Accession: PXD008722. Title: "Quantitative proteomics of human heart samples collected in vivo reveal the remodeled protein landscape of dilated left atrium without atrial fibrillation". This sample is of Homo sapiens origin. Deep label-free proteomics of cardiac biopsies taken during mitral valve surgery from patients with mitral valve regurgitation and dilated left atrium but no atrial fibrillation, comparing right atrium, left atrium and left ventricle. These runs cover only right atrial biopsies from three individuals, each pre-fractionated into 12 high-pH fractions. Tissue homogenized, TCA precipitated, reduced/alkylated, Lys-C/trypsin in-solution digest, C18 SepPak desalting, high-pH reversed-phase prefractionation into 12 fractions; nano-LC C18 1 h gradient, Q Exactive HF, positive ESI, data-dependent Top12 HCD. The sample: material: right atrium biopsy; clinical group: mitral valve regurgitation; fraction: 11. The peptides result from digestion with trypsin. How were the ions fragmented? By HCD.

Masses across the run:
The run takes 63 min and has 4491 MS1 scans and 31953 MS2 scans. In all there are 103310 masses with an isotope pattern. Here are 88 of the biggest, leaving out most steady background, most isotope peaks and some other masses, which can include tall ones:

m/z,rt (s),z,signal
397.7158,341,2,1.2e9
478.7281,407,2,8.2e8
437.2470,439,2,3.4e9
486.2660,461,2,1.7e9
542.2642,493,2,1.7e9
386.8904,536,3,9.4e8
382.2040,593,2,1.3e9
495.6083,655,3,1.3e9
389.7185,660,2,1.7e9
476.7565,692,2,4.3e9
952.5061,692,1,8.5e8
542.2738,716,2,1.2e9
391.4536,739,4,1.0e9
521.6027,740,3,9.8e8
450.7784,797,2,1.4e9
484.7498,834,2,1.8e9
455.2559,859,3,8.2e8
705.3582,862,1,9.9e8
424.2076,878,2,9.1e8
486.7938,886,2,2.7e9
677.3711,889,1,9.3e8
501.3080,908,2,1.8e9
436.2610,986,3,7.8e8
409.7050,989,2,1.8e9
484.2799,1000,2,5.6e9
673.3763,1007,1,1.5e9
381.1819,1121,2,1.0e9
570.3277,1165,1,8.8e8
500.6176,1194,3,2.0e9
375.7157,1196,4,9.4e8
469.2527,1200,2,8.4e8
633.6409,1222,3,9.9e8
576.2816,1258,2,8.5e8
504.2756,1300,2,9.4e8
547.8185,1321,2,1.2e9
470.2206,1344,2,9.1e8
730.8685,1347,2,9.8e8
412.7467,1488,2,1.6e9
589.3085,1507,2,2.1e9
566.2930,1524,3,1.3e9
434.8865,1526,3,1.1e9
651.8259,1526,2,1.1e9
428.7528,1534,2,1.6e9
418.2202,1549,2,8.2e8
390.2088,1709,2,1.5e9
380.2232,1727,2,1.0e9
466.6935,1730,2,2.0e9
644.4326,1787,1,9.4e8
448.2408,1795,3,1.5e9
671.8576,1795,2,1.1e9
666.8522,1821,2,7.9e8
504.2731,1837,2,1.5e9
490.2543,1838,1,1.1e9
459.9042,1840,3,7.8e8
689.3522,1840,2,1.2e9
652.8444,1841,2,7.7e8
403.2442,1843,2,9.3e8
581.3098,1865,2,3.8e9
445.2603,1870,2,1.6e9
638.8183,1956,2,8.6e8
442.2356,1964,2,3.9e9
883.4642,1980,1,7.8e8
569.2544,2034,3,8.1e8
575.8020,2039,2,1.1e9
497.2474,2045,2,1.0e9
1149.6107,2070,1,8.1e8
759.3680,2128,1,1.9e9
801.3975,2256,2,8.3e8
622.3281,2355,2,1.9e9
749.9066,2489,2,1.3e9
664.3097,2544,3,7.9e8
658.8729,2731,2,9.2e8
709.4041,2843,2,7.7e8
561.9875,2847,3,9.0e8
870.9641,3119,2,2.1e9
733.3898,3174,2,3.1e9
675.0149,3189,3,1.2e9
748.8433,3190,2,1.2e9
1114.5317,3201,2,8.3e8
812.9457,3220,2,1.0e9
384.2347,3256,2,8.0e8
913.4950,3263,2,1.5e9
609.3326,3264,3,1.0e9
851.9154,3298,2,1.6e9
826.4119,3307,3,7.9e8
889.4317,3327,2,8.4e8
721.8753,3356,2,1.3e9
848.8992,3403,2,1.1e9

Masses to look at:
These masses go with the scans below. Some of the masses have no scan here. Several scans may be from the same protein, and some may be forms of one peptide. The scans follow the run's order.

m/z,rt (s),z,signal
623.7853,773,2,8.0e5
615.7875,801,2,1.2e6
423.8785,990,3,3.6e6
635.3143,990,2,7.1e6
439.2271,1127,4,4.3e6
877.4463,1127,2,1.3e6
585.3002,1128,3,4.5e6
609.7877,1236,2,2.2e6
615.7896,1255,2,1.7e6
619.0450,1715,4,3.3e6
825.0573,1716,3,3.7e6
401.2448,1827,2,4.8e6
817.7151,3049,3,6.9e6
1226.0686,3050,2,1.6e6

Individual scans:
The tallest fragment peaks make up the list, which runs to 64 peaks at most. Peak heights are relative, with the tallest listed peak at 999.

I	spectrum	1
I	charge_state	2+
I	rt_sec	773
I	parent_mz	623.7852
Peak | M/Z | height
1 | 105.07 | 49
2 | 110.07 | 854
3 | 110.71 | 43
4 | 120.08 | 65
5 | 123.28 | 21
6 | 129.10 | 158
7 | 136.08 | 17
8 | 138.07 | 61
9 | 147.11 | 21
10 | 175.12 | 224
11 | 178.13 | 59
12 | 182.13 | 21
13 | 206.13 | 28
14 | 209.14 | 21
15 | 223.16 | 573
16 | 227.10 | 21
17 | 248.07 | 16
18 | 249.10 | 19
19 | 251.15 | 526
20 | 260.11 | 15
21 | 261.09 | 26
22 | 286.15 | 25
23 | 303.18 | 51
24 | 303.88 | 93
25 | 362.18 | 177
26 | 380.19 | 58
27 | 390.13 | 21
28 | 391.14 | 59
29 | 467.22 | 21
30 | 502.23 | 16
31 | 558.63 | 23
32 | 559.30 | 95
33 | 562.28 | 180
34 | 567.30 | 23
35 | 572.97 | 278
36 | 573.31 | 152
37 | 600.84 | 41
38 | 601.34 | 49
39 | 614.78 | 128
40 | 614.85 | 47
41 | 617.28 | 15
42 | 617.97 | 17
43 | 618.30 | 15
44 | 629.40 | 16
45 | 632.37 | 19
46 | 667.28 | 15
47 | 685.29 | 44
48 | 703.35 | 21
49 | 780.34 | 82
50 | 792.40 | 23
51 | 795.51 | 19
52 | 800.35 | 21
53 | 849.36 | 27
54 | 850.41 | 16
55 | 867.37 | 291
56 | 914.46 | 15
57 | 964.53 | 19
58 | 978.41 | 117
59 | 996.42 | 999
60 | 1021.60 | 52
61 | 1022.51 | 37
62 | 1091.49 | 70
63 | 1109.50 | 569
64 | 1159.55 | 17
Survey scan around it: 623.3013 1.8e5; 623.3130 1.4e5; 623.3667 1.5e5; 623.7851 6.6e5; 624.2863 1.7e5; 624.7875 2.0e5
Ion assignments: 175.12 = y1, 303.18 = y2, 562.28 = y4, 780.34 = y5, 867.37 = y6, 996.42 = y7, 1109.50 = y8, 251.15 = b2, 380.19 = b3, 467.22 = b4, 685.29 = b5, 286.15 = y2-NH3, 849.36 = y6-H2O, 978.41 = y7-H2O, 1091.49 = y8-H2O, 362.18 = b3-H2O, 667.28 = b5-H2O, 223.16 = a2, 614.78 = precursor-H2O^2+, 260.11 = int(C(cam)V), 110.07 = immonium H
Best hit: HLESW(diox)C(cam)VQR (0.90)

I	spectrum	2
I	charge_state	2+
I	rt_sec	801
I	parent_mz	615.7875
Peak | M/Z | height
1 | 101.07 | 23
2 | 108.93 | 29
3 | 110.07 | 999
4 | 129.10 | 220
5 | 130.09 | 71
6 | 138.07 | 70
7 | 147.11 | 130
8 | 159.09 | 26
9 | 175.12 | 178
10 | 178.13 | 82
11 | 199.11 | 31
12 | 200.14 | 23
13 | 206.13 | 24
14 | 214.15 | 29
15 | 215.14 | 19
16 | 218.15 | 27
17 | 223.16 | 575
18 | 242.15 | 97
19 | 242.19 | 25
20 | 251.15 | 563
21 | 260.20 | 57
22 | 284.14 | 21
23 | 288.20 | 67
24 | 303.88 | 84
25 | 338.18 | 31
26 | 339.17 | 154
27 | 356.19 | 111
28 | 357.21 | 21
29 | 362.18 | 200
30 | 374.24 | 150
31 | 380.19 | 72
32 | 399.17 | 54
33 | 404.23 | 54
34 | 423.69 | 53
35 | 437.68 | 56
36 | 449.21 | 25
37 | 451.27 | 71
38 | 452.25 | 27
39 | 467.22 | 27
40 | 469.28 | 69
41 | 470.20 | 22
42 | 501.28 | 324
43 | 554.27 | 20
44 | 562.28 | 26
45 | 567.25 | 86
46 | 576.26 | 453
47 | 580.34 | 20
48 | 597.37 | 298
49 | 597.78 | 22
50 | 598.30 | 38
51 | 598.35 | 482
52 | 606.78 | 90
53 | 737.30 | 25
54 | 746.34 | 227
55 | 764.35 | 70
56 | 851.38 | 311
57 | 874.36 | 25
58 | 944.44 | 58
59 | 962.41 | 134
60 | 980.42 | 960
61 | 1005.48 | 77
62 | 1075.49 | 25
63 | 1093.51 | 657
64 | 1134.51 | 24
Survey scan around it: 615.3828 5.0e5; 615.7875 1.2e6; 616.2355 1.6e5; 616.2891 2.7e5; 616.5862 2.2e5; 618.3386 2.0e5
Compared with scan 1, this peptide measures about 16.00 Da lighter. Recurring here: that scan's b2, b3, b4, y1 and y4. Shifted by that mass: that scan's y5 to 764.35, y6 to 851.38, y7 to 980.42, y8 to 1093.51.
Ion assignments: 175.12 = y1, 562.28 = y4, 764.35 = y5, 851.38 = y6, 980.42 = y7, 1093.51 = y8, 251.15 = b2, 380.19 = b3, 467.22 = b4, 962.41 = y7-H2O, 1075.49 = y8-H2O, 362.18 = b3-H2O, 449.21 = b4-H2O, 223.16 = a2, 606.78 = precursor-H2O^2+, 101.07 = immonium Q, 110.07 = immonium H, 159.09 = immonium W
Best hit: HLESW(ox)C(cam)VQR (0.90)

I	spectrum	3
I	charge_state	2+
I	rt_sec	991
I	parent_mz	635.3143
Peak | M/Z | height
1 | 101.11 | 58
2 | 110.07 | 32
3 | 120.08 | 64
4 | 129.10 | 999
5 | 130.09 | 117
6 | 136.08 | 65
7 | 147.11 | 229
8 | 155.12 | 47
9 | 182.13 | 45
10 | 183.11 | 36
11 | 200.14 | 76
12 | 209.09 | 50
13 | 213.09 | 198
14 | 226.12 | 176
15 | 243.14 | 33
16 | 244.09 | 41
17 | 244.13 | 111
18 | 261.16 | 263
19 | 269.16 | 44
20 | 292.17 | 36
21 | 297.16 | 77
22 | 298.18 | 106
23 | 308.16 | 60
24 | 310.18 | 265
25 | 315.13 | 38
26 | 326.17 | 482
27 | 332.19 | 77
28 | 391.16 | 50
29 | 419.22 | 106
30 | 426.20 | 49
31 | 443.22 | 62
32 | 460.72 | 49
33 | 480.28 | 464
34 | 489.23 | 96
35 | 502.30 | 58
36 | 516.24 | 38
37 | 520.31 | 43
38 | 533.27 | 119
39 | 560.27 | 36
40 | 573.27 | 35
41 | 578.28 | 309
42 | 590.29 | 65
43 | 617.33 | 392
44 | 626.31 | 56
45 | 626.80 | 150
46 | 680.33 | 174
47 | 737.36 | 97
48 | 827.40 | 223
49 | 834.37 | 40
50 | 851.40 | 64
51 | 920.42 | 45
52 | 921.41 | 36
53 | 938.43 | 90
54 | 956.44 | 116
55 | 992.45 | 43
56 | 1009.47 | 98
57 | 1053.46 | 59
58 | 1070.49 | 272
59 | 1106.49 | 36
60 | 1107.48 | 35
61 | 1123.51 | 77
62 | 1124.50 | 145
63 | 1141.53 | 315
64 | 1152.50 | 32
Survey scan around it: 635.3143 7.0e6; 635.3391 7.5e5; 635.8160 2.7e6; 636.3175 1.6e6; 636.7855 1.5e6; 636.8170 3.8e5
Ion assignments: 147.11 = y1, 261.16 = y2, 332.19 = y3, 419.22 = y4, 533.27 = y5, 680.33 = y6, 827.40 = y7, 956.44 = y8, 1070.49 = y9, 1141.53 = y10, 200.14 = b2, 443.22 = b4, 590.29 = b5, 737.36 = b6, 851.40 = b7, 938.43 = b8, 1009.47 = b9, 1123.51 = b10, 129.10 = y1-H2O, 130.09 = y1-NH3, 243.14 = y2-H2O, 244.13 = y2-NH3, 516.24 = y5-NH3, 1053.46 = y9-NH3, 1124.50 = y10-NH3, 182.13 = b2-H2O, 183.11 = b2-NH3, 297.16 = b3-NH3, 426.20 = b4-NH3, 834.37 = b7-NH3, 920.42 = b8-H2O, 921.41 = b8-NH3, 460.72 = b8-H2O^2+, 992.45 = b9-NH3, 1106.49 = b10-NH3, 101.11 = a1, 626.31 = precursor-H2O^2+, 626.80 = precursor-NH3^2+, 244.09 = int(NE), 315.13 = int(ANE), 391.16 = int(NEF), 120.08 = immonium F
Best hit: KANEFFNSANK (0.99)

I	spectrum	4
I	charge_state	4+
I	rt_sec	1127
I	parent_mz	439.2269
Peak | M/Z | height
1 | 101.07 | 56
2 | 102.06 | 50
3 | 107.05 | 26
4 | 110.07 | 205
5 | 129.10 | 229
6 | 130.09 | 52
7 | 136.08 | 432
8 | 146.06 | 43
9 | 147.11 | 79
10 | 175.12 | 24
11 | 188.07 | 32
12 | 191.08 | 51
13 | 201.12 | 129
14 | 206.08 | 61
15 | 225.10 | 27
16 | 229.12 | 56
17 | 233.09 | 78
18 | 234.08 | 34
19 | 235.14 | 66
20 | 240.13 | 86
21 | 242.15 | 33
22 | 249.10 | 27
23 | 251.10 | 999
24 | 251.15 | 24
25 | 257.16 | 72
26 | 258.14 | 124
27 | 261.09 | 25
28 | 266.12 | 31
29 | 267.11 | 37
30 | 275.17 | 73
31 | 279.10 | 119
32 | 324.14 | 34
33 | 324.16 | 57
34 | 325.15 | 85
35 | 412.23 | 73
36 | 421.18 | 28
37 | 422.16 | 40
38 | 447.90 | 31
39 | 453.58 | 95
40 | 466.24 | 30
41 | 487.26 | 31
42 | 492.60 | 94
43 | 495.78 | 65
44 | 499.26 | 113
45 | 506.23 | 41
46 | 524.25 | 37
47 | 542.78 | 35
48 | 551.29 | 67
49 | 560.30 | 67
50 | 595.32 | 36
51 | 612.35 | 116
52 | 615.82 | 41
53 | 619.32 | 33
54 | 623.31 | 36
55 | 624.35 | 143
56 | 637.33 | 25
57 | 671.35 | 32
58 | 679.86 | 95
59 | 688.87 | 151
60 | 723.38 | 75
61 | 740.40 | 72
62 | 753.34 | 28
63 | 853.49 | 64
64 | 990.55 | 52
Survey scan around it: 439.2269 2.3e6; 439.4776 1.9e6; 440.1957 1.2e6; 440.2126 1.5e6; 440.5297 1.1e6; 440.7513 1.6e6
Ion assignments: 147.11 = y1, 275.17 = y2, 412.23 = y3, 499.26 = y4, 612.35 = y5, 740.40 = y6, 853.49 = y7, 990.55 = y8, 495.78 = y8^2+, 560.30 = y9^2+, 624.35 = y10^2+, 688.87 = y11^2+, 492.60 = y12^3+, 279.10 = b2, 129.10 = y1-H2O, 130.09 = y1-NH3, 257.16 = y2-H2O, 258.14 = y2-NH3, 595.32 = y5-NH3, 723.38 = y6-NH3, 487.26 = y8-NH3^2+, 551.29 = y9-H2O^2+, 679.86 = y11-H2O^2+, 261.09 = b2-H2O, 619.32 = b10-H2O^2+, 251.10 = a2, 201.12 = int(LS), 225.10 = int(SH), 229.12 = int(VE), 242.15 = int(LQ), 249.10 = int(EH-H2O), 251.15 = int(HL), 266.12 = int(HQ), 267.11 = int(EH), 466.24 = int(QLSH), 524.25 = int(EKEH), 101.07 = immonium Q, 102.06 = immonium E, 110.07 = immonium H, 136.08 = immonium Y
Best hit: DYVEKEHLQLSHQK (0.99)

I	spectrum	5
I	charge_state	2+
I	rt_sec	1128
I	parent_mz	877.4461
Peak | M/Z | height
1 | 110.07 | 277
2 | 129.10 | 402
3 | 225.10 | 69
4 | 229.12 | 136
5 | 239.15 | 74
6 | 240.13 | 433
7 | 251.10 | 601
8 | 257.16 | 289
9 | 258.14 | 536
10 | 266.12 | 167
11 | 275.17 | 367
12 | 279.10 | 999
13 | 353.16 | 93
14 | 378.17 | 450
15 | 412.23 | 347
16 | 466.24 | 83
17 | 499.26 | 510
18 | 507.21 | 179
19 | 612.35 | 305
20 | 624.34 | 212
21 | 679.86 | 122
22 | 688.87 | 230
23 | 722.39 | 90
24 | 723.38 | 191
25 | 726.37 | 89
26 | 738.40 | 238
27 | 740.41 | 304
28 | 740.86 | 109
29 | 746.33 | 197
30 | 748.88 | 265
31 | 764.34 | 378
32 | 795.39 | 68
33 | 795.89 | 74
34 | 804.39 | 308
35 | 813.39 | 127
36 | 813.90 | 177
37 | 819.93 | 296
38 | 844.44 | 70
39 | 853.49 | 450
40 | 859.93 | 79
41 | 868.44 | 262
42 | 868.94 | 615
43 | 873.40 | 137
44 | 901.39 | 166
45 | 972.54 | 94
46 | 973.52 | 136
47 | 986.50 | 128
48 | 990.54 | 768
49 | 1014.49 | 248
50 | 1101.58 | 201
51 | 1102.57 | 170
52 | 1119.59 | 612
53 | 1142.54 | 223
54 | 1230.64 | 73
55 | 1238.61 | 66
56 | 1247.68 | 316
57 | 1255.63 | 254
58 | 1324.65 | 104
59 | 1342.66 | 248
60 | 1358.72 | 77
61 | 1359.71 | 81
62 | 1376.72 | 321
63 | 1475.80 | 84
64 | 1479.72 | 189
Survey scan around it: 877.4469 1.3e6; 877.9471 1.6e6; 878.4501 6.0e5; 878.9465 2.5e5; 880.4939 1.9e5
Same neutral mass as scan 4, in a different charge state and at about the same time. Shared peaks include that scan's y2, y3, y4, y5, y7, y8, y10^2+ and y11^2+.
Ion assignments: 275.17 = y2, 412.23 = y3, 499.26 = y4, 612.35 = y5, 853.49 = y7, 990.54 = y8, 1119.59 = y9, 1247.68 = y10, 624.34 = y10^2+, 1376.72 = y11, 688.87 = y11^2+, 1475.80 = y12, 738.40 = y12^2+, 819.93 = y13^2+, 279.10 = b2, 378.17 = b3, 507.21 = b4, 764.34 = b6, 1014.49 = b8, 1142.54 = b9, 1255.63 = b10, 1342.66 = b11, 1479.72 = b12, 804.39 = b13^2+, 129.10 = y1-H2O, 257.16 = y2-H2O, 258.14 = y2-NH3, 722.39 = y6-H2O, 723.38 = y6-NH3, 972.54 = y8-H2O, 973.52 = y8-NH3, 1101.58 = y9-H2O, 1102.57 = y9-NH3, 1358.72 = y11-H2O, 679.86 = y11-H2O^2+, 746.33 = b6-H2O, 1238.61 = b10-NH3, 1324.65 = b11-H2O, 795.39 = b13-H2O^2+, 251.10 = a2, 986.50 = a8, 868.44 = precursor-H2O^2+, 868.94 = precursor-NH3^2+, 225.10 = int(SH), 229.12 = int(VE), 266.12 = int(HQ), 353.16 = int(SHQ), 466.24 = int(QLSH), 110.07 = immonium H, 795.89 = b13-H2O^2+ isotope, 1359.71 = y11-H2O isotope
Best hit: DYVEKEHLQLSHQK (0.99)

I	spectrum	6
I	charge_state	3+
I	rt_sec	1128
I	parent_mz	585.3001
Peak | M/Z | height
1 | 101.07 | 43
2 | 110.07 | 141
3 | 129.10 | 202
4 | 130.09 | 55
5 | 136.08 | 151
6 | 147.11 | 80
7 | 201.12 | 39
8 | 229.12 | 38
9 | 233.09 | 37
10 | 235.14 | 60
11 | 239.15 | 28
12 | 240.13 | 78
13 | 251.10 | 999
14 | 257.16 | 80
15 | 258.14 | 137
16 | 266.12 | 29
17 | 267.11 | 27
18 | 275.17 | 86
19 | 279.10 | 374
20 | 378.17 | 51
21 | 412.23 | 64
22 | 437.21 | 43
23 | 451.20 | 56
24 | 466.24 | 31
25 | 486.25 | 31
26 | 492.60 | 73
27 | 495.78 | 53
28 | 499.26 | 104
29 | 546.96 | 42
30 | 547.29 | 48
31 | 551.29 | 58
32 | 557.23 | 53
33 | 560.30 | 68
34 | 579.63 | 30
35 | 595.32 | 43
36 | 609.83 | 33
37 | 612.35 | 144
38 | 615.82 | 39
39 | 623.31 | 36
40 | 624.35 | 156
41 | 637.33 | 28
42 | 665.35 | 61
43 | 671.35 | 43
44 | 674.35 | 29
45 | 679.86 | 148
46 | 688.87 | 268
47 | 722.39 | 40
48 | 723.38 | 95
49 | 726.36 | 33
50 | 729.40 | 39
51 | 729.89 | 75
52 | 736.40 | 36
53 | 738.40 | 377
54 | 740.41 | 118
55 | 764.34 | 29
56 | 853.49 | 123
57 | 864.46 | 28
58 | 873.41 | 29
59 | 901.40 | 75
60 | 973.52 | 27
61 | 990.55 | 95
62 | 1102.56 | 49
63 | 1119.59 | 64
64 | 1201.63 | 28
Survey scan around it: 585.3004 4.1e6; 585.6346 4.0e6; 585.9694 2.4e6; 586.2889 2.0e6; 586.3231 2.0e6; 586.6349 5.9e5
Same neutral mass as scan 4, in a different charge state and at about the same time. The peaks in common include scan 4's y6, y7, y8, y8^2+, y9^2+, y10^2+, y11^2+ and y12^3+.
Ion assignments: 147.11 = y1, 275.17 = y2, 412.23 = y3, 499.26 = y4, 612.35 = y5, 740.41 = y6, 853.49 = y7, 990.55 = y8, 495.78 = y8^2+, 1119.59 = y9, 560.30 = y9^2+, 624.35 = y10^2+, 688.87 = y11^2+, 738.40 = y12^2+, 492.60 = y12^3+, 546.96 = y13^3+, 279.10 = b2, 378.17 = b3, 764.34 = b6, 901.40 = b7, 451.20 = b7^2+, 129.10 = y1-H2O, 130.09 = y1-NH3, 257.16 = y2-H2O, 258.14 = y2-NH3, 595.32 = y5-NH3, 722.39 = y6-H2O, 723.38 = y6-NH3, 973.52 = y8-NH3, 1102.56 = y9-NH3, 551.29 = y9-H2O^2+, 679.86 = y11-H2O^2+, 729.40 = y12-H2O^2+, 729.89 = y12-NH3^2+, 251.10 = a2, 873.41 = a7, 579.63 = precursor-NH3^3+, 201.12 = int(LS), 229.12 = int(VE), 266.12 = int(HQ), 267.11 = int(EH), 466.24 = int(QLSH), 486.25 = int(VEKE), 101.07 = immonium Q, 110.07 = immonium H, 136.08 = immonium Y, 547.29 = y13^3+ isotope
Best hit: DYVEKEHLQLSHQK (0.99)

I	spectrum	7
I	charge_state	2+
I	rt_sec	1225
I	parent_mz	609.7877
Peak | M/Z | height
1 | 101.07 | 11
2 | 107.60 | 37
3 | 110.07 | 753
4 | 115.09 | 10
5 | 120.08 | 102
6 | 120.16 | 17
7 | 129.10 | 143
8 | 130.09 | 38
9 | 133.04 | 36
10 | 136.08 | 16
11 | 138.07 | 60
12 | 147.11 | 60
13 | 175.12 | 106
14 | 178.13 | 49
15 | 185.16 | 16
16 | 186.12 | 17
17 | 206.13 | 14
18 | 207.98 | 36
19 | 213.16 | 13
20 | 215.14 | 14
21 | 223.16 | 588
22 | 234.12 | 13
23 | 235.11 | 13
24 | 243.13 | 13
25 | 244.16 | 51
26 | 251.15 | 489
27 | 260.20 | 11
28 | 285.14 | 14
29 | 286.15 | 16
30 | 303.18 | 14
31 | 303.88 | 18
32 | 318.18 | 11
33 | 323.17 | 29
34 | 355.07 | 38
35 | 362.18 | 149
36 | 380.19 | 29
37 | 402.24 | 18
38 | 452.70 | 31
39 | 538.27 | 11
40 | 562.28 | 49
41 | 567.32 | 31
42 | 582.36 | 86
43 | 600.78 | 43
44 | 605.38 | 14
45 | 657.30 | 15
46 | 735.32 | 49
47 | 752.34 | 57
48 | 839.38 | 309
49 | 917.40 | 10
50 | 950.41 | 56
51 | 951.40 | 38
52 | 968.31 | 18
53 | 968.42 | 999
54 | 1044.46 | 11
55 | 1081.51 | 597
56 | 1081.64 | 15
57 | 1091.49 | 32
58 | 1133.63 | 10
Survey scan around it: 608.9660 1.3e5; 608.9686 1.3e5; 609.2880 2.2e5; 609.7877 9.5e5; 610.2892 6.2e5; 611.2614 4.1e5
Relative to scan 2, the neutral mass is about 12.00 Da lighter. The peaks in common include that scan's b2, b3, y1 and y4. Moved by the same mass: that scan's y5 to 752.34, y6 to 839.38, y7 to 968.42, y8 to 1081.51.
Ion assignments: 175.12 = y1, 303.18 = y2, 402.24 = y3, 562.28 = y4, 752.34 = y5, 839.38 = y6, 968.42 = y7, 1081.51 = y8, 251.15 = b2, 380.19 = b3, 657.30 = b5, 1044.46 = b8, 286.15 = y2-NH3, 735.32 = y5-NH3, 950.41 = y7-H2O, 951.40 = y7-NH3, 362.18 = b3-H2O, 223.16 = a2, 600.78 = precursor-H2O^2+, 215.14 = int(LE-CO), 243.13 = int(LE), 101.07 = immonium Q, 110.07 = immonium H, 133.04 = immonium C(cam)
Best hit: HLESW(kyn)C(cam)VQR (0.90)

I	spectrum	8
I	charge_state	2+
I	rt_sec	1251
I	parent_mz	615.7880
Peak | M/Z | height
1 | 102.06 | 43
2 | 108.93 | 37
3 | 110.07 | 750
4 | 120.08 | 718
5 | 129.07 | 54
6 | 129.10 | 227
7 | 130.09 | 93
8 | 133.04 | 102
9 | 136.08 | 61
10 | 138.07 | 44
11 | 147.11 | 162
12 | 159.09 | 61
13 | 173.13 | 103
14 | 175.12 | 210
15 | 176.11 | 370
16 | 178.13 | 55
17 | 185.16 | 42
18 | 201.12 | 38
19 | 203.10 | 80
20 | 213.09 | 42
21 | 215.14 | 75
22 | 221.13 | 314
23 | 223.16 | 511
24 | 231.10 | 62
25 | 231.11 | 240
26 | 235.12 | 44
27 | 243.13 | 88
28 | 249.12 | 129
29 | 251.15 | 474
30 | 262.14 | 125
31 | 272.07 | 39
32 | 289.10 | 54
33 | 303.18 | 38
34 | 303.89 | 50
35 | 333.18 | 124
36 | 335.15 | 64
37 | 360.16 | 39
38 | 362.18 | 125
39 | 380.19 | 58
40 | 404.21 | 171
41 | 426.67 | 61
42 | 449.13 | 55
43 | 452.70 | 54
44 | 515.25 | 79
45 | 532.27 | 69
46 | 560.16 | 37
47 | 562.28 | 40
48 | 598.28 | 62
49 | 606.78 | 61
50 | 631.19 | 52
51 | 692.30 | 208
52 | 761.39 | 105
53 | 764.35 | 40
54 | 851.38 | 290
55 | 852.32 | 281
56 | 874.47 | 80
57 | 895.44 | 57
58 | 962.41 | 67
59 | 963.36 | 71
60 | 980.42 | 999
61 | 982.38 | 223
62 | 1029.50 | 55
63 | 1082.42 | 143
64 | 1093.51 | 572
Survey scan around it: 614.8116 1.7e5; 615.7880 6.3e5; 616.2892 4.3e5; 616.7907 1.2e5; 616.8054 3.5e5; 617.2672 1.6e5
The same precursor as scan 2, but 7 min later. Shared peaks include that scan's b2, b3, y1, y4, y5, y6, y7 and y8.
Ion assignments: 175.12 = y1, 303.18 = y2, 562.28 = y4, 764.35 = y5, 851.38 = y6, 980.42 = y7, 1093.51 = y8, 251.15 = b2, 380.19 = b3, 335.15 = b5^2+, 962.41 = y7-H2O, 362.18 = b3-H2O, 223.16 = a2, 606.78 = precursor-H2O^2+, 215.14 = int(LE-CO), 243.13 = int(LE), 102.06 = immonium E, 110.07 = immonium H, 133.04 = immonium C(cam), 159.09 = immonium W
Best hit: HLESW(ox)C(cam)VQR (0.90)

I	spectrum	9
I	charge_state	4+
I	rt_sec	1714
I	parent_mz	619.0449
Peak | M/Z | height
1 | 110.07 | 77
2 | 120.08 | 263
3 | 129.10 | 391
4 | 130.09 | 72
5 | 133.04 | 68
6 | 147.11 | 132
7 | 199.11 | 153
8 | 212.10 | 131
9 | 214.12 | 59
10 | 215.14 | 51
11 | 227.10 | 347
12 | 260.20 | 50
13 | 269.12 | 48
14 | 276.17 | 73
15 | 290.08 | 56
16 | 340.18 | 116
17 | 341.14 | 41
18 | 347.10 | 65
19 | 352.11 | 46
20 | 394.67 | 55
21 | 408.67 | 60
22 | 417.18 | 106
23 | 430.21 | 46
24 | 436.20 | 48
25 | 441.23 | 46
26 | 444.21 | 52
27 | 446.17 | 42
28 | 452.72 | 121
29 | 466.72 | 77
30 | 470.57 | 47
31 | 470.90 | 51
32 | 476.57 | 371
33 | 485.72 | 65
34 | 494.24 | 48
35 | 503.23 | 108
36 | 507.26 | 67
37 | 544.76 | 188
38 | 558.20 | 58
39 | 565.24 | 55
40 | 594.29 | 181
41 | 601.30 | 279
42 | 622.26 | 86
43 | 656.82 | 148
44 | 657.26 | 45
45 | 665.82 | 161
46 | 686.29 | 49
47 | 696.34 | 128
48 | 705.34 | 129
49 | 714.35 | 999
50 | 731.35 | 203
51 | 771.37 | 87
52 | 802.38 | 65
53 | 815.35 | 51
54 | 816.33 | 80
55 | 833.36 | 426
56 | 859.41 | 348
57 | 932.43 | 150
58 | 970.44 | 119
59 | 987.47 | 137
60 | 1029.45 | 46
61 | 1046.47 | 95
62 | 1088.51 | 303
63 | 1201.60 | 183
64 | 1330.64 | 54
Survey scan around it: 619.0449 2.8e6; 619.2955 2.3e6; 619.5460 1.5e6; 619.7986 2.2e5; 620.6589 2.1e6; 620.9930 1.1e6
Ion assignments: 147.11 = y1, 260.20 = y2, 507.26 = y4, 594.29 = y5, 731.35 = y6, 802.38 = y7, 859.41 = y8, 430.21 = y8^2+, 987.47 = y9, 494.24 = y9^2+, 1088.51 = y10, 544.76 = y10^2+, 1201.60 = y11, 601.30 = y11^2+, 1330.64 = y12, 665.82 = y12^2+, 714.35 = y13^2+, 476.57 = y13^3+, 771.37 = y14^2+, 276.17 = b2, 436.20 = b3, 565.24 = b4, 622.26 = b5, 833.36 = b7, 417.18 = b7^2+, 932.43 = b8, 466.72 = b8^2+, 1046.47 = b9, 129.10 = y1-H2O, 130.09 = y1-NH3, 970.44 = y9-NH3, 485.72 = y9-NH3^2+, 656.82 = y12-H2O^2+, 705.34 = y13-H2O^2+, 815.35 = b7-H2O, 816.33 = b7-NH3, 408.67 = b7-NH3^2+, 1029.45 = b9-NH3, 199.11 = int(PE-CO), 212.10 = int(PN), 214.12 = int(NV), 215.14 = int(LT), 227.10 = int(PE), 269.12 = int(GPN), 290.08 = int(C(cam)E), 340.18 = int(PEL), 341.14 = int(NPE), 347.10 = int(C(cam)EG), 441.23 = int(PELT), 110.07 = immonium H, 120.08 = immonium F, 133.04 = immonium C(cam)
Best hit: FKC(cam)EGPNVNPELTQGAHSSC(cam)LK (0.99)

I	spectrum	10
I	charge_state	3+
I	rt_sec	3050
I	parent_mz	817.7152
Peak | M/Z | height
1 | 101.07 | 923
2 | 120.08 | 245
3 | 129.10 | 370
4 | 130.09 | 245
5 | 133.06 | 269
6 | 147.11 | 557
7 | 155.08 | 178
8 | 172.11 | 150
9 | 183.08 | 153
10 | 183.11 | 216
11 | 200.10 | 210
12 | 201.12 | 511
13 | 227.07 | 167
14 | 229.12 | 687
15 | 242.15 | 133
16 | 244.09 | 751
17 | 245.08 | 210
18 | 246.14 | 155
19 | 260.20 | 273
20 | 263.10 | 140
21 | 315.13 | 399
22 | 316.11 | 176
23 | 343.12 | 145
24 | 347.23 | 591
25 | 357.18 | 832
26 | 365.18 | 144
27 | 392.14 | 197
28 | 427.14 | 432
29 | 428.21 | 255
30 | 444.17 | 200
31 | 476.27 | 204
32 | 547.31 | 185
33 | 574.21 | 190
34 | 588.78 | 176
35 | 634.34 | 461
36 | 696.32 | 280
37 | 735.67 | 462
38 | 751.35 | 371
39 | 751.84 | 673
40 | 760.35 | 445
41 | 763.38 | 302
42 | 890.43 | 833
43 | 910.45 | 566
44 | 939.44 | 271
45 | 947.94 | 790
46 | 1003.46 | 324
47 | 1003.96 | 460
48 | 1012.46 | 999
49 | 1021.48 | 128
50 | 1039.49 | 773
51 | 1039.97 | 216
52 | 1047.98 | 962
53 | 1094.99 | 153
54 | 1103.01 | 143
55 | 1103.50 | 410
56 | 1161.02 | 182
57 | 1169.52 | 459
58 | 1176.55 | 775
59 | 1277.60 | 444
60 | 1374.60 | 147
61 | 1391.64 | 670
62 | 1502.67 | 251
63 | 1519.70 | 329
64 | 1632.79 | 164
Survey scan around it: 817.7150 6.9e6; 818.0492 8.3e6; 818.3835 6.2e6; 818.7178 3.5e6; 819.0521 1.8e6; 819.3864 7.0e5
Ion assignments: 147.11 = y1, 260.20 = y2, 347.23 = y3, 476.27 = y4, 547.31 = y5, 634.34 = y6, 763.38 = y7, 910.45 = y8, 1039.49 = y9, 1176.55 = y10, 588.78 = y10^2+, 1277.60 = y11, 1391.64 = y12, 696.32 = y12^2+, 1519.70 = y13, 760.35 = y13^2+, 1632.79 = y14, 890.43 = y15^2+, 947.94 = y16^2+, 1012.46 = y17^2+, 1047.98 = y18^2+, 1169.52 = y20^2+, 229.12 = b2, 357.18 = b3, 428.21 = b4, 129.10 = y1-H2O, 130.09 = y1-NH3, 1021.48 = y9-H2O, 1374.60 = y12-NH3, 1502.67 = y13-NH3, 751.35 = y13-H2O^2+, 751.84 = y13-NH3^2+, 939.44 = y16-NH3^2+, 1003.46 = y17-H2O^2+, 1003.96 = y17-NH3^2+, 1103.01 = y19-H2O^2+, 1103.50 = y19-NH3^2+, 1161.02 = y20-NH3^2+, 201.12 = a2, 172.11 = int(QA-CO), 200.10 = int(QA), 227.07 = int(ED-H2O), 242.15 = int(LQ), 244.09 = int(DQ), 245.08 = int(ED), 263.10 = int(DF), 315.13 = int(DQA), 316.11 = int(AED), 392.14 = int(EDF), 444.17 = int(DQAE), 101.07 = immonium Q, 120.08 = immonium F
Best hit: IDQAEDFLQNTHEFESAESLK (0.99)

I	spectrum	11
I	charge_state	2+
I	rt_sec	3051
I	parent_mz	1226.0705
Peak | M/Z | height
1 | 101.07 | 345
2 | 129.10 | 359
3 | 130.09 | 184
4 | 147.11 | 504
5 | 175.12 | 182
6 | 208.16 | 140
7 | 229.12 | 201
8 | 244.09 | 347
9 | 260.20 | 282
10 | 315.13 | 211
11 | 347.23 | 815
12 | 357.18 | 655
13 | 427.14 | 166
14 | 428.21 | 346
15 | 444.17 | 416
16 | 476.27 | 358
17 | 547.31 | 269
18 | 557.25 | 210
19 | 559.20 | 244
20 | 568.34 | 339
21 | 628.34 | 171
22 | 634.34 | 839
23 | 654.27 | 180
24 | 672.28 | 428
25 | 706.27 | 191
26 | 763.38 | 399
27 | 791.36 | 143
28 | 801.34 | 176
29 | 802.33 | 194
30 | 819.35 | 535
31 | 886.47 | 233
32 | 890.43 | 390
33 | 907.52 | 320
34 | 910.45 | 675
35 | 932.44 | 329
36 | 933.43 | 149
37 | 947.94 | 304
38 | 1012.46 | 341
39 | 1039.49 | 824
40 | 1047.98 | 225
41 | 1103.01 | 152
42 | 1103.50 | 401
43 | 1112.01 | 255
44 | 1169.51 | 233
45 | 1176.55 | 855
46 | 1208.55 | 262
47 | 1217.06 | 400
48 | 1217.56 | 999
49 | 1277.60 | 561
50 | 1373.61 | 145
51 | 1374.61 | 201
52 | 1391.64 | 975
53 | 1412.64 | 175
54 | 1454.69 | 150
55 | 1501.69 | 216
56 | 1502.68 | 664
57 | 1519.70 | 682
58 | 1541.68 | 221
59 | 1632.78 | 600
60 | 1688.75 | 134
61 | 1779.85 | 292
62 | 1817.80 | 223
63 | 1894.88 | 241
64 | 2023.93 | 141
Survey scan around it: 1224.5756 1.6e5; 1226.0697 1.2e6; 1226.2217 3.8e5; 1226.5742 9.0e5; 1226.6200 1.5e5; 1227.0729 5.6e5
Same neutral mass as scan 10, at another charge and at about the same time. The peaks in common include scan 10's y12, y13, y14, y15^2+, y16^2+, y17^2+, y18^2+ and y20^2+.
Ion assignments: 147.11 = y1, 260.20 = y2, 347.23 = y3, 476.27 = y4, 547.31 = y5, 634.34 = y6, 763.38 = y7, 910.45 = y8, 1039.49 = y9, 1176.55 = y10, 1277.60 = y11, 1391.64 = y12, 1519.70 = y13, 1632.78 = y14, 1779.85 = y15, 890.43 = y15^2+, 1894.88 = y16, 947.94 = y16^2+, 2023.93 = y17, 1012.46 = y17^2+, 1047.98 = y18^2+, 1112.01 = y19^2+, 1169.51 = y20^2+, 229.12 = b2, 357.18 = b3, 428.21 = b4, 557.25 = b5, 672.28 = b6, 819.35 = b7, 932.44 = b8, 1412.64 = b12, 1541.68 = b13, 1688.75 = b14, 1817.80 = b15, 129.10 = y1-H2O, 130.09 = y1-NH3, 1374.61 = y12-NH3, 1501.69 = y13-H2O, 1502.68 = y13-NH3, 1103.01 = y19-H2O^2+, 1103.50 = y19-NH3^2+, 654.27 = b6-H2O, 801.34 = b7-H2O, 791.36 = a7, 1217.06 = precursor-H2O^2+, 1217.56 = precursor-NH3^2+, 244.09 = int(DQ), 315.13 = int(DQA), 444.17 = int(DQAE), 101.07 = immonium Q
Best hit: IDQAEDFLQNTHEFESAESLK (0.99)

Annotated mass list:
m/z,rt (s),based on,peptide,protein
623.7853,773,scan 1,HLESW(diox)C(cam)VQR,NDUFB9
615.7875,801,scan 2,HLESW(ox)C(cam)VQR,NDUFB9
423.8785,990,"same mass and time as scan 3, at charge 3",KANEFFNSANK,CCDC141
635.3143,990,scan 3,KANEFFNSANK,CCDC141
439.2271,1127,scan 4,DYVEKEHLQLSHQK,CCDC141
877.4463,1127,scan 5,DYVEKEHLQLSHQK,CCDC141
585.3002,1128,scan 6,DYVEKEHLQLSHQK,CCDC141
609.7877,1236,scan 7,HLESW(kyn)C(cam)VQR,NDUFB9
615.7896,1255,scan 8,HLESW(ox)C(cam)VQR,NDUFB9
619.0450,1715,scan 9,FKC(cam)EGPNVNPELTQGAHSSC(cam)LK,CCDC141
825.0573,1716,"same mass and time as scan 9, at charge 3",FKC(cam)EGPNVNPELTQGAHSSC(cam)LK,CCDC141
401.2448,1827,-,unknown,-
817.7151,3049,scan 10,IDQAEDFLQNTHEFESAESLK,CCDC141
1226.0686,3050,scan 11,IDQAEDFLQNTHEFESAESLK,CCDC141

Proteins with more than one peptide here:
- Scans 3, 4, 5, 6, 9, 10 and 11: 4 peptides of Coiled-coil domain-containing protein 141 (CCDC141, Q6ZP82). These scans cover residues 144-164, 198-219, 320-333 and 354-364 of its 1530 residues.